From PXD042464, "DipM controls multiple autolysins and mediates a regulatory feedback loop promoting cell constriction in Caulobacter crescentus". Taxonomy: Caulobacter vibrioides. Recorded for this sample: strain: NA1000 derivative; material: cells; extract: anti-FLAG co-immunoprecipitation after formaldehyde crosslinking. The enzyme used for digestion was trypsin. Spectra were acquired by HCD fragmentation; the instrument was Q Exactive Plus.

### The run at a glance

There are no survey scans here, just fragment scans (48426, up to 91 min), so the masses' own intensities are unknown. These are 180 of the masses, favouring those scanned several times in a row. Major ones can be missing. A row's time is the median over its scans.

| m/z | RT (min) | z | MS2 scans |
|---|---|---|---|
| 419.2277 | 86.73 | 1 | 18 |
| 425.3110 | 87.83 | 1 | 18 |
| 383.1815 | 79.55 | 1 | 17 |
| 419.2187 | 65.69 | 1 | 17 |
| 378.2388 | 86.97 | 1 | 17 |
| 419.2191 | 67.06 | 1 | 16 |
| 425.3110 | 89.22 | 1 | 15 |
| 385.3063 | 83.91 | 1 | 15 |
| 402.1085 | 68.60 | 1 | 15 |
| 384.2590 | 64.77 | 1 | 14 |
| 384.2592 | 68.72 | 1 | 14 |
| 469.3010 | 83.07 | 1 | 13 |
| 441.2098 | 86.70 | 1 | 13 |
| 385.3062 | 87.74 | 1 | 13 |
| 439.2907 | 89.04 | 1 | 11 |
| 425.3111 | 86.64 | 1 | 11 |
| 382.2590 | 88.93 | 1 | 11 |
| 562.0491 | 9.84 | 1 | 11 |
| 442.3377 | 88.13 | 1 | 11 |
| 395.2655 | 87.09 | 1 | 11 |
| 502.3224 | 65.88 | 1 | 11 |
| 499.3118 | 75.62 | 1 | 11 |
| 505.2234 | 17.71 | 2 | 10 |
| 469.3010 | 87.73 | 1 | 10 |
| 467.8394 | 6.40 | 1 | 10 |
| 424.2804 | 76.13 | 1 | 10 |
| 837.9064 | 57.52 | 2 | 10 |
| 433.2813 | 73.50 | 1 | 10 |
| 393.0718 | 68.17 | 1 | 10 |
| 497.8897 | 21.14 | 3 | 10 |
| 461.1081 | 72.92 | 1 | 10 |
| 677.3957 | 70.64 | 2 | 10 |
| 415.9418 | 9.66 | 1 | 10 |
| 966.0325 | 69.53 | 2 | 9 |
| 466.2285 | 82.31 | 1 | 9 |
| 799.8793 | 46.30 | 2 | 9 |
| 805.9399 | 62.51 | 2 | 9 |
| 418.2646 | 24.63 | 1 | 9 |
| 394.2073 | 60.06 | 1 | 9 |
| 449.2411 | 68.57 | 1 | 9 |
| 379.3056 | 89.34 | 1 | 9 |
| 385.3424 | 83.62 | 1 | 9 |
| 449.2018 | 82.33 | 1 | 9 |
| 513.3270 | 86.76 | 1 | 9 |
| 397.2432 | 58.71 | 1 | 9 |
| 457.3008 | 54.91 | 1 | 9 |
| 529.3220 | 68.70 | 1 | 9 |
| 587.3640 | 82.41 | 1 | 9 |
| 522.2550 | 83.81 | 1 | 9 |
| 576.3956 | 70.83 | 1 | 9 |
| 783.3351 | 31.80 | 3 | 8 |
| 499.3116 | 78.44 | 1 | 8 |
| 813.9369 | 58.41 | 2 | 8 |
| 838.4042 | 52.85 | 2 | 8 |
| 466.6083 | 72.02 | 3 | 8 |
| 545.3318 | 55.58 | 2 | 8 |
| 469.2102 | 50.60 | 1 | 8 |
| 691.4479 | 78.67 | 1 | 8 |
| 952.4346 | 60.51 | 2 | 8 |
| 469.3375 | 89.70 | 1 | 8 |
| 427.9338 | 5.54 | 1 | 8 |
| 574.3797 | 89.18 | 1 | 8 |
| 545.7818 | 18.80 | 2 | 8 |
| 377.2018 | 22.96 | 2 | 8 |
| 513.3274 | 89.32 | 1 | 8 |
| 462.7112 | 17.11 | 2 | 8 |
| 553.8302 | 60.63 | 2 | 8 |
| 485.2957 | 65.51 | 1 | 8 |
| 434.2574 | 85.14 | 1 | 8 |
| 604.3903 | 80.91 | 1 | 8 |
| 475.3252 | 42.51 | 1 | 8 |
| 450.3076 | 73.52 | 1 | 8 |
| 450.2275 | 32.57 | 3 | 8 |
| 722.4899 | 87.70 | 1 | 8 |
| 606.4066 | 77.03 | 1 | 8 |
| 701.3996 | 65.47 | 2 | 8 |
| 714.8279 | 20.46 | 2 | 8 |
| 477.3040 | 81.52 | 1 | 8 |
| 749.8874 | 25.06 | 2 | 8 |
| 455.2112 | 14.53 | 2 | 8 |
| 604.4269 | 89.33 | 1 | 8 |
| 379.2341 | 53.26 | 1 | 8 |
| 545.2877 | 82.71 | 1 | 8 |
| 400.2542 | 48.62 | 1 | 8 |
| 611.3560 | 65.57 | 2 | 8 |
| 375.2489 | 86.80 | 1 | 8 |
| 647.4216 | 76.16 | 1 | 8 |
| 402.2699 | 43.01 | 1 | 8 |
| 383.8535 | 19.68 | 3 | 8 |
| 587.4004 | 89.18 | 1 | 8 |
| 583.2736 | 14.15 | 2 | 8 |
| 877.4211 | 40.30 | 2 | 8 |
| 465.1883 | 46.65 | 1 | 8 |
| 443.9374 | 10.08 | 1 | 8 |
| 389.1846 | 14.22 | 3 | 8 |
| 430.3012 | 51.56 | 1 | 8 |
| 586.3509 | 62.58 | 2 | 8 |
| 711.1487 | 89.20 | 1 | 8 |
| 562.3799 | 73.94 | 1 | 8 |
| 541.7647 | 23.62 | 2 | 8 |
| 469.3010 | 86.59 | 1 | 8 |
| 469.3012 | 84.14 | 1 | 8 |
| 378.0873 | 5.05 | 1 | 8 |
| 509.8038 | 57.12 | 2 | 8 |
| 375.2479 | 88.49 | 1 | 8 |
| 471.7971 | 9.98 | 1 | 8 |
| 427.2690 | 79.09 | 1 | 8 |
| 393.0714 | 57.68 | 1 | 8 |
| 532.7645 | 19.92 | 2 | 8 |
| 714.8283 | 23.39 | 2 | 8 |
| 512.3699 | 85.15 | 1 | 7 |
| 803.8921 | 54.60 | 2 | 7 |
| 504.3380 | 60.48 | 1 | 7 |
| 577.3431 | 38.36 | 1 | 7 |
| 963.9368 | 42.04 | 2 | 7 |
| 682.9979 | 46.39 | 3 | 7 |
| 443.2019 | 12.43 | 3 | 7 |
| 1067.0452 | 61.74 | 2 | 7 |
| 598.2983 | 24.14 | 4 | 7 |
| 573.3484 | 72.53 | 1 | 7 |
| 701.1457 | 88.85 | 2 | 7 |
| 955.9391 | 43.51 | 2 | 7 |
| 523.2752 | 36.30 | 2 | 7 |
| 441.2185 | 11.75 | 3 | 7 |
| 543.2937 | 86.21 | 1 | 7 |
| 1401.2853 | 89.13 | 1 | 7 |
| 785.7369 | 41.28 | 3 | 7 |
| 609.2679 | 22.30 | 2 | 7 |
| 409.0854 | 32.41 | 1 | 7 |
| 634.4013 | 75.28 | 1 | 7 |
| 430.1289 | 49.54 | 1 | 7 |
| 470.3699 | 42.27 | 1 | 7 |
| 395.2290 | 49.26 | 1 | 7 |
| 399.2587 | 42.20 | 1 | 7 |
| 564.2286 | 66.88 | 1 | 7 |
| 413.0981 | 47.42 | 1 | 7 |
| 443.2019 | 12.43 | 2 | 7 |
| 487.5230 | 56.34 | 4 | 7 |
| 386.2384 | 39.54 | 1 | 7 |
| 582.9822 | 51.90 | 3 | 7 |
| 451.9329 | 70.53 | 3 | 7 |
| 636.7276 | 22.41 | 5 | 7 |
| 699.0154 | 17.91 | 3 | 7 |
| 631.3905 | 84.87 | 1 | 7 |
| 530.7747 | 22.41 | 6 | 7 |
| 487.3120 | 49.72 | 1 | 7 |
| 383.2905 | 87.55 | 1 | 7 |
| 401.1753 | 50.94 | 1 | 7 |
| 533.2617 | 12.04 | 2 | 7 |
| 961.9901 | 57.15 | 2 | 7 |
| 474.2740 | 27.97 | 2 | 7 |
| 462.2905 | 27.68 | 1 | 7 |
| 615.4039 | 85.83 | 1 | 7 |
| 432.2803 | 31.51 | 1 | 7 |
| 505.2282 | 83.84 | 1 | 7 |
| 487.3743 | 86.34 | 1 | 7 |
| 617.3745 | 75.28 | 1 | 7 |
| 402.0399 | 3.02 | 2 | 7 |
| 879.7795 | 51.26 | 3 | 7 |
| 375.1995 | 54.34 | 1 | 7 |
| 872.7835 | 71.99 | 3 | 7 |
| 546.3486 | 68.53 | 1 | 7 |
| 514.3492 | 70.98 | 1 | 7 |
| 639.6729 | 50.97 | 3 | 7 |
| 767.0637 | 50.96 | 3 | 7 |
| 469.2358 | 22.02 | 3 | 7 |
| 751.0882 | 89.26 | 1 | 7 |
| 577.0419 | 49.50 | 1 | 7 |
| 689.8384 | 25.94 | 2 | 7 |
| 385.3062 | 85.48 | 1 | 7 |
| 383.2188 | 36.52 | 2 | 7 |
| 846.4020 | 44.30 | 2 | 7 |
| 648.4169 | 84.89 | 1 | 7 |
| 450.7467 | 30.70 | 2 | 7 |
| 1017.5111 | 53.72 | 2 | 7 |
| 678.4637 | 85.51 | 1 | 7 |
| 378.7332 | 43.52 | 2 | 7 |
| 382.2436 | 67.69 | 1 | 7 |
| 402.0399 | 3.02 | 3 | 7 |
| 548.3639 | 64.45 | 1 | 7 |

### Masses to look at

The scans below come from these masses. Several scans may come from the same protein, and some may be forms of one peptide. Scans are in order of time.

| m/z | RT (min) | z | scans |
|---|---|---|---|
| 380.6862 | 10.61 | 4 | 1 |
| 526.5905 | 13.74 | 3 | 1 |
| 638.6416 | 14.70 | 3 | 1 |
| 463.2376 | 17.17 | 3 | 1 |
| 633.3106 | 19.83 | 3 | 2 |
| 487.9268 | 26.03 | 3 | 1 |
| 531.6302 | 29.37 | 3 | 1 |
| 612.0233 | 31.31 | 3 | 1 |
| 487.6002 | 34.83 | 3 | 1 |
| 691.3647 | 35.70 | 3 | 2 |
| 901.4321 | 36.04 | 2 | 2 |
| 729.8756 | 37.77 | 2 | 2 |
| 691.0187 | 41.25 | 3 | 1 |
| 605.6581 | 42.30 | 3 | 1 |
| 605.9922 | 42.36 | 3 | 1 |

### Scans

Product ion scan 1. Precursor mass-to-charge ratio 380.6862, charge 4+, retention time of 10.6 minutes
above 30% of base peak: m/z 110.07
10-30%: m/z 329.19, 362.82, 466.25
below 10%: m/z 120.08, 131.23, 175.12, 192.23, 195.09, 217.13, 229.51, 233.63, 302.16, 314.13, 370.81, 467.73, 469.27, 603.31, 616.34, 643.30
Sequence: HPFGFHGHHHGPR (99%)
From: PadR-family transcriptional regulator (CCNA_03805, A0A0H3CG28)
Peak annotations: 175.12 -> y1, 329.19 -> y3, 466.25 -> y4, 233.63 -> y4 2+, 603.31 -> y5, 302.16 -> y5 2+, 467.73 -> y8 2+, 643.30 -> y11 2+, 195.09 -> int. HG, 110.07 -> imm. H, 120.08 -> imm. F

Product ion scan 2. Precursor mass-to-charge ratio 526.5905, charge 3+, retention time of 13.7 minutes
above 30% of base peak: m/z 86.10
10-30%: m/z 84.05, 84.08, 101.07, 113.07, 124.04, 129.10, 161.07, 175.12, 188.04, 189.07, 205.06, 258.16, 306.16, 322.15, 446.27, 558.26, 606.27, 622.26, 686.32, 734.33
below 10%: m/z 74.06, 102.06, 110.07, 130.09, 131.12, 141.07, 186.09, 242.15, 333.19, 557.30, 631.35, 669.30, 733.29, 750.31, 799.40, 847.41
Sequence: ADKLEEM(ox)NGQISAR (90%)
From: Intermediate filament-like cell shape determinant creS (creS, A0A0H3CD98)
Peak annotations: 175.12 -> y1, 333.19 -> y3, 446.27 -> y4, 631.35 -> y6, 557.30 -> b5, 669.30 -> b6-NH3, 84.05 -> imm. E-H2O, 84.08 -> imm. K-NH3, 86.10 -> imm. L/I, 101.07 -> imm. Q, 102.06 -> imm. E

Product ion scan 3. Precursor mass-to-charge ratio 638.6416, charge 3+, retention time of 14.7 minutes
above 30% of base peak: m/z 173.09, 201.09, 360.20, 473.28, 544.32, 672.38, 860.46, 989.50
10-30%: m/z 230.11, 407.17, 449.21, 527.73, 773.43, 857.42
Sequence: AEAM(ox)QHQIESTQAIGQR (99%)
From: Intermediate filament-like cell shape determinant creS (creS, A0A0H3CD98)
Peak annotations: 360.20 -> y3, 473.28 -> y4, 544.32 -> y5, 672.38 -> y6, 773.43 -> y7, 860.46 -> y8, 989.50 -> y9, 857.42 -> y15 2+, 201.09 -> b2, 527.73 -> b9 2+, 173.09 -> a2, 230.11 -> int. TQ

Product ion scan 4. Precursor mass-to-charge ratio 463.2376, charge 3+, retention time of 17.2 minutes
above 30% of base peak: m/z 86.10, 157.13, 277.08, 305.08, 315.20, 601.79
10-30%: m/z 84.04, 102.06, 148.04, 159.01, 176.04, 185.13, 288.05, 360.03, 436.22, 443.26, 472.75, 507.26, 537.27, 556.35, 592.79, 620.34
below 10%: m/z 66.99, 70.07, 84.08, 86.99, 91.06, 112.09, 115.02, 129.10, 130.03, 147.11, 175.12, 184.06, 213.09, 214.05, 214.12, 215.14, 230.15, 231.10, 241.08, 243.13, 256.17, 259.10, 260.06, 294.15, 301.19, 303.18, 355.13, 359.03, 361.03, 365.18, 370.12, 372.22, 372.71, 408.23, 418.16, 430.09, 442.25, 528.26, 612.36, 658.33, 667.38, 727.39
Sequence: ALEEEADGLRQR with an M+1 precursor (99%)
From: Intermediate filament-like cell shape determinant creS (creS, A0A0H3CD98)
Peak annotations: 175.12 -> y1, 303.18 -> y2, 315.20 -> y5 2+, 372.71 -> y6 2+, 408.23 -> y7 2+, 472.75 -> y8 2+, 537.27 -> y9 2+, 601.79 -> y10 2+, 658.33 -> y11 2+, 185.13 -> b2, 442.25 -> y3-NH3, 612.36 -> y5-NH3, 727.39 -> y6-NH3, 528.26 -> y9-H2O 2+, 592.79 -> y10-H2O 2+, 157.13 -> a2, 215.14 -> int. LE-CO, 243.13 -> int. LE, 84.04 -> imm. E-H2O, 86.10 -> imm. L/I, 102.06 -> imm. E, 112.09 -> imm. R-NH3

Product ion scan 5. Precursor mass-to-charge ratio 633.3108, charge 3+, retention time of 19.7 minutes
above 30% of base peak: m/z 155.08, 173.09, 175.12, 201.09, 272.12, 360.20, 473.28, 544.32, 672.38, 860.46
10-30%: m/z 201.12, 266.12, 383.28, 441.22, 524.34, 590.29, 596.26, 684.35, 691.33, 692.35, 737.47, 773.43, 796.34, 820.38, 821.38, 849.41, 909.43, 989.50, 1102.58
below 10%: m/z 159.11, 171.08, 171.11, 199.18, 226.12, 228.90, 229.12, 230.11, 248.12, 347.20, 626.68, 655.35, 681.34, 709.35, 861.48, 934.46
Compared with scan 3, this peptide measures about 15.99 Da lighter. Shared peaks include that scan's b2, y3, y4, y5, y6, y7, y8 and y9. Moved by the same mass, divided by the ion's charge: scan 3's y15 2+ to 849.41.
Sequence: AEAMQHQIESTQAIGQR (99%)
From: Intermediate filament-like cell shape determinant creS (creS, A0A0H3CD98)
Peak annotations: 175.12 -> y1, 360.20 -> y3, 473.28 -> y4, 544.32 -> y5, 672.38 -> y6, 773.43 -> y7, 860.46 -> y8, 989.50 -> y9, 1102.58 -> y10, 684.35 -> y12 2+, 849.41 -> y15 2+, 201.09 -> b2, 272.12 -> b3, 796.34 -> b7, 909.43 -> b8, 655.35 -> y6-NH3, 173.09 -> a2, 171.11 -> int. IG, 230.11 -> int. TQ, 266.12 -> int. QH

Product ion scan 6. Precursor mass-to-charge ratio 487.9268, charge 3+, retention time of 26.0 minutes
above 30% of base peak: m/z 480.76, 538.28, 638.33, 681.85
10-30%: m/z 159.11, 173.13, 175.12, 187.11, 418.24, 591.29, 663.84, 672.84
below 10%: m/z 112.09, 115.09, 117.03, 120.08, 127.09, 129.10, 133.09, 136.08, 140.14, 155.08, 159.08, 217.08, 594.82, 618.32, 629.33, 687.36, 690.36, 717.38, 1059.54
Sequence: VSSLDASLRDATAR (99%)
From: Intermediate filament-like cell shape determinant creS (creS, A0A0H3CD98)
Peak annotations: 175.12 -> y1, 418.24 -> y4, 480.76 -> y9 2+, 538.28 -> y10 2+, 594.82 -> y11 2+, 638.33 -> y12 2+, 681.85 -> y13 2+, 187.11 -> b2, 629.33 -> y12-H2O 2+, 672.84 -> y13-H2O 2+, 159.11 -> a2, 159.08 -> int. AS, 112.09 -> imm. R-NH3

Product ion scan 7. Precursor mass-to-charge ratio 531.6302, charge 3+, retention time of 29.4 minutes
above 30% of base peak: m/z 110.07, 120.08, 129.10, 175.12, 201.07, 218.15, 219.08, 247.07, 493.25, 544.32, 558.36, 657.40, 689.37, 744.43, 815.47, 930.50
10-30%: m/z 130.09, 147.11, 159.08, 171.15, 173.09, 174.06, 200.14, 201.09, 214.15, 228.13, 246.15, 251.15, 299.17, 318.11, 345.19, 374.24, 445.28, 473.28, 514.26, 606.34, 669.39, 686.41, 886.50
Sequence: LHGGQLTAEQIAGVAK (99%)
From: PadR-family transcriptional regulator (CCNA_03805, A0A0H3CG28)
Peak annotations: 147.11 -> y1, 218.15 -> y2, 374.24 -> y4, 445.28 -> y5, 558.36 -> y6, 686.41 -> y7, 815.47 -> y8, 886.50 -> y9, 251.15 -> b2, 493.25 -> b5, 606.34 -> b6, 129.10 -> y1-H2O, 130.09 -> y1-NH3, 200.14 -> y2-H2O, 669.39 -> y7-NH3, 689.37 -> b7-H2O, 345.19 -> b7-H2O 2+, 228.13 -> int. AGV, 299.17 -> int. GQL, 110.07 -> imm. H
Looks chimeric with: MDASLALNAR [z=2] - 175.12 -> y1, 246.15 -> y2, 247.07 -> b2, 318.11 -> b3, 544.32 -> y5, 657.40 -> y6, 744.43 -> y7, 930.50 -> y9

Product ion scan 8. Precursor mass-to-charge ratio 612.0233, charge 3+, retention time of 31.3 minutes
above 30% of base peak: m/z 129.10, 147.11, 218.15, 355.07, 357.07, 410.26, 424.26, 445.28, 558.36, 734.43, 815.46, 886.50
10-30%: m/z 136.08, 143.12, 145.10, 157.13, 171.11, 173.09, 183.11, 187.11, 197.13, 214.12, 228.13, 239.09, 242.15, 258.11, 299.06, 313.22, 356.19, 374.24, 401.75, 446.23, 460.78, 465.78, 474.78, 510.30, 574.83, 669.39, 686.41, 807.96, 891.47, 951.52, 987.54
Relative to scan 7, the neutral mass is about 241.18 Da heavier. The peaks in common include scan 7's y1, y2, y4, y5, y6, y7, y8 and y9. Shifted by that mass: scan 7's b5 to 734.43 (b7 here).
Sequence: LKLHGGQLTAEQIAGVAK (99%)
From: PadR-family transcriptional regulator (CCNA_03805, A0A0H3CG28)
Peak annotations: 147.11 -> y1, 218.15 -> y2, 374.24 -> y4, 445.28 -> y5, 558.36 -> y6, 686.41 -> y7, 815.46 -> y8, 886.50 -> y9, 987.54 -> y10, 734.43 -> b7, 424.26 -> b8 2+, 474.78 -> b9 2+, 574.83 -> b11 2+, 129.10 -> y1-H2O, 669.39 -> y7-NH3, 465.78 -> b9-H2O 2+, 143.12 -> int. VA-CO, 145.10 -> int. TA-CO, 171.11 -> int. VA, 173.09 -> int. TA, 228.13 -> int. AGV, 242.15 -> int. QL, 258.11 -> int. EQ, 356.19 -> int. GGQL

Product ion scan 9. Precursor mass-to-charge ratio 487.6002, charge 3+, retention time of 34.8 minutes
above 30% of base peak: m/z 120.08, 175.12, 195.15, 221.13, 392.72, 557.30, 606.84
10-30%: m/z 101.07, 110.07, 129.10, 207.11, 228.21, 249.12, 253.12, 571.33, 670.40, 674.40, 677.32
Sequence: TFVTLDGREPGLR (90%)
From: L-aspartate oxidase (nadB, Q9A4C3)
Peak annotations: 175.12 -> y1, 392.72 -> y7 2+, 557.30 -> y10 2+, 606.84 -> y11 2+, 249.12 -> b2, 221.13 -> a2, 120.08 -> imm. F

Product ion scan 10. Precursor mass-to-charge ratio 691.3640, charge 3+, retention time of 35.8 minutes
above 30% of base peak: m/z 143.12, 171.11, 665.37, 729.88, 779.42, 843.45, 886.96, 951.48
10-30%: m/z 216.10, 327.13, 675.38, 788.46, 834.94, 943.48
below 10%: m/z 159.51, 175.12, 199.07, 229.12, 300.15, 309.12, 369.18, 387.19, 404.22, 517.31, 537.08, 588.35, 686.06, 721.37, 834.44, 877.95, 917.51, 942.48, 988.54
Sequence: GLESQVEANRAEISALQTR (99%)
From: Intermediate filament-like cell shape determinant creS (creS, A0A0H3CD98)
Peak annotations: 175.12 -> y1, 404.22 -> y3, 517.31 -> y4, 588.35 -> y5, 675.38 -> y6, 788.46 -> y7, 917.51 -> y8, 988.54 -> y9, 665.37 -> y12 2+, 729.88 -> y13 2+, 779.42 -> y14 2+, 843.45 -> y15 2+, 886.96 -> y16 2+, 951.48 -> y17 2+, 171.11 -> b2, 300.15 -> b3, 387.19 -> b4, 721.37 -> y13-NH3 2+, 834.44 -> y15-H2O 2+, 877.95 -> y16-H2O 2+, 942.48 -> y17-H2O 2+, 143.12 -> a2, 216.10 -> int. SQ, 229.12 -> int. VE

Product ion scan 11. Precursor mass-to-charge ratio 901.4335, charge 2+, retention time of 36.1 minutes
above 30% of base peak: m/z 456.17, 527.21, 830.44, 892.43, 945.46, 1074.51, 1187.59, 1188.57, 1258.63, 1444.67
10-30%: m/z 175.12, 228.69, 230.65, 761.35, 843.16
Sequence: QTQDAALEDNALEIDR (90%)
From: Intermediate filament-like cell shape determinant creS (creS, A0A0H3CD98)
Peak annotations: 175.12 -> y1, 830.44 -> y7, 945.46 -> y8, 1074.51 -> y9, 1187.59 -> y10, 1258.63 -> y11, 456.17 -> b4-NH3, 527.21 -> b5-NH3, 892.43 -> precursor-H2O 2+

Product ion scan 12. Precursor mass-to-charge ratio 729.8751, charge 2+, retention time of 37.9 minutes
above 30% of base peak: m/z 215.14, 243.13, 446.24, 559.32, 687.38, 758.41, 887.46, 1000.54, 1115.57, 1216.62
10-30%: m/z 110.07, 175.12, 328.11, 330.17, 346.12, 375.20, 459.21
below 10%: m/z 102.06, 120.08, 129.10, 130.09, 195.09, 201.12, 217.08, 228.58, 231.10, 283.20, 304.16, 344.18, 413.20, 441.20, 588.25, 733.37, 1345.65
Sequence: IETDLEAQLAAER (99%)
From: Intermediate filament-like cell shape determinant creS (creS, A0A0H3CD98)
Peak annotations: 175.12 -> y1, 304.16 -> y2, 375.20 -> y3, 446.24 -> y4, 559.32 -> y5, 687.38 -> y6, 758.41 -> y7, 887.46 -> y8, 1000.54 -> y9, 1115.57 -> y10, 1216.62 -> y11, 1345.65 -> y12, 243.13 -> b2, 344.18 -> b3, 459.21 -> b4, 441.20 -> b4-H2O, 215.14 -> a2, 217.08 -> int. TD, 231.10 -> int. ET, 328.11 -> int. ETD-H2O, 330.17 -> int. TDL, 346.12 -> int. ETD, 102.06 -> imm. E

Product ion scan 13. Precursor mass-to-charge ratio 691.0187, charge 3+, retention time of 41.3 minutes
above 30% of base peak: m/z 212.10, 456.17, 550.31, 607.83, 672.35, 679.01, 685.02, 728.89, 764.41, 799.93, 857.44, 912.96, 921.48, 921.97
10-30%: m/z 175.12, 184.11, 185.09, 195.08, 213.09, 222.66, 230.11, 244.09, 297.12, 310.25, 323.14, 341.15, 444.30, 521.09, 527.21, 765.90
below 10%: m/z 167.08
Sequence: QTQDAALEDNALEIDRLR (99%)
From: Intermediate filament-like cell shape determinant creS (creS, A0A0H3CD98)
Peak annotations: 175.12 -> y1, 444.30 -> y3, 222.66 -> y3 2+, 550.31 -> y9 2+, 607.83 -> y10 2+, 672.35 -> y11 2+, 728.89 -> y12 2+, 764.41 -> y13 2+, 799.93 -> y14 2+, 857.44 -> y15 2+, 921.48 -> y16 2+, 230.11 -> b2, 912.96 -> y16-NH3 2+, 212.10 -> b2-H2O, 213.09 -> b2-NH3, 341.15 -> b3-NH3, 456.17 -> b4-NH3, 527.21 -> b5-NH3, 685.02 -> precursor-H2O 3+, 244.09 -> int. QD

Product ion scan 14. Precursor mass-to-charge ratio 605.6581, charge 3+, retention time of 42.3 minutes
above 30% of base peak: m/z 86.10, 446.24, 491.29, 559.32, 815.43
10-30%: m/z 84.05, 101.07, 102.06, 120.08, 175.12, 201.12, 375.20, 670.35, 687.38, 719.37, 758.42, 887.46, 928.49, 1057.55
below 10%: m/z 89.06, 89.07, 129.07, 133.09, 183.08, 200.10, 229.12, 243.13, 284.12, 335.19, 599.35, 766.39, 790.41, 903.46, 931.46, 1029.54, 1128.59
Compared with scan 12, this peptide measures about 356.22 Da heavier. The peaks in common include that scan's y1, y3, y4, y5, y6, y7 and y8. Moved by the same mass: scan 12's b2 to 599.35 (b5 here), b4 to 815.43 (b7 here).
Sequence: LSRIETDLEAQLAAER (99%)
From: Intermediate filament-like cell shape determinant creS (creS, A0A0H3CD98)
Peak annotations: 175.12 -> y1, 375.20 -> y3, 446.24 -> y4, 559.32 -> y5, 687.38 -> y6, 758.42 -> y7, 887.46 -> y8, 201.12 -> b2, 599.35 -> b5, 815.43 -> b7, 1057.55 -> b9, 1128.59 -> b10, 670.35 -> y6-NH3, 335.19 -> y6-H2O 2+, 200.10 -> int. AQ, 229.12 -> int. DL, 243.13 -> int. IE, 84.05 -> imm. E-H2O, 86.10 -> imm. L/I, 101.07 -> imm. Q, 102.06 -> imm. E

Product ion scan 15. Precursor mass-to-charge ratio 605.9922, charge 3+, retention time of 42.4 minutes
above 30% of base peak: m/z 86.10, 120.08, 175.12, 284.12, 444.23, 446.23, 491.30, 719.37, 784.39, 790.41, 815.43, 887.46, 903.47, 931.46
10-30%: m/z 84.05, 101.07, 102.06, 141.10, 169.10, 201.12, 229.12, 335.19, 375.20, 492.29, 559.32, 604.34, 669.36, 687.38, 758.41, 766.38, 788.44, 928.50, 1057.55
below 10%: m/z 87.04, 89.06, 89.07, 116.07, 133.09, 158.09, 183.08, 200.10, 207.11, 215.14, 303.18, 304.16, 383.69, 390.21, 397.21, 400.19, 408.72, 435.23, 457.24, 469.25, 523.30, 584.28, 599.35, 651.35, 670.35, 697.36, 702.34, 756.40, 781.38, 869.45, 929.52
Sequence: LSRIETDLEAQLAAER with an M+1 precursor (99%)
From: Intermediate filament-like cell shape determinant creS (creS, A0A0H3CD98)
Peak annotations: 175.12 -> y1, 304.16 -> y2, 375.20 -> y3, 446.23 -> y4, 559.32 -> y5, 687.38 -> y6, 758.41 -> y7, 887.46 -> y8, 444.23 -> y8 2+, 201.12 -> b2, 599.35 -> b5, 815.43 -> b7, 928.50 -> b8, 1057.55 -> b9, 756.40 -> b14 2+, 158.09 -> y1-NH3, 669.36 -> y6-H2O, 670.35 -> y6-NH3, 335.19 -> y6-H2O 2+, 869.45 -> y8-H2O, 435.23 -> y8-H2O 2+, 200.10 -> int. AQ, 229.12 -> int. DL, 84.05 -> imm. E-H2O, 86.10 -> imm. L/I, 101.07 -> imm. Q, 102.06 -> imm. E

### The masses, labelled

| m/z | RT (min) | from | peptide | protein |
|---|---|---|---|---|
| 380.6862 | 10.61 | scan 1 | HPFGFHGHHHGPR | PadR-family transcriptional regulator (A0A0H3CG28) |
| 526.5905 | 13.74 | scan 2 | ADKLEEM(ox)NGQISAR | creS |
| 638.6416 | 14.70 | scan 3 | AEAM(ox)QHQIESTQAIGQR | creS |
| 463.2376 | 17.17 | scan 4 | ALEEEADGLRQR with an M+1 precursor | creS |
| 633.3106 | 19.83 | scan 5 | AEAMQHQIESTQAIGQR | creS |
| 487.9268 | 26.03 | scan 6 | VSSLDASLRDATAR | creS |
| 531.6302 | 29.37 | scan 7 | LHGGQLTAEQIAGVAK | PadR-family transcriptional regulator (A0A0H3CG28) |
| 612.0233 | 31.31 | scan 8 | LKLHGGQLTAEQIAGVAK | PadR-family transcriptional regulator (A0A0H3CG28) |
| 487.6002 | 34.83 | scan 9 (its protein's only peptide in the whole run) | TFVTLDGREPGLR | nadB (rests on one peptide) |
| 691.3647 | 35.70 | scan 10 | GLESQVEANRAEISALQTR | creS |
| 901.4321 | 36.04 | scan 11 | QTQDAALEDNALEIDR | creS |
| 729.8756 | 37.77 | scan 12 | IETDLEAQLAAER | creS |
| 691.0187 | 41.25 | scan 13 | QTQDAALEDNALEIDRLR | creS |
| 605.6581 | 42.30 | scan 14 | LSRIETDLEAQLAAER | creS |
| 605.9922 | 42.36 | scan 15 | LSRIETDLEAQLAAER with an M+1 precursor | creS |

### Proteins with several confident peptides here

- Scans 1, 7 and 8: 3 peptides of PadR-family transcriptional regulator (CCNA_03805, A0A0H3CG28). These scans cover residues 23-35 and 163-180 of its 192 residues.
- Scans 2, 3, 4, 5, 6, 10, 11, 12, 13, 14 and 15: 9 peptides of Intermediate filament-like cell shape determinant creS (creS, A0A0H3CD98). These scans cover residues 25-41, 130-147, 157-170, 230-245, 268-286, 294-307 and 338-349 of its 457 residues.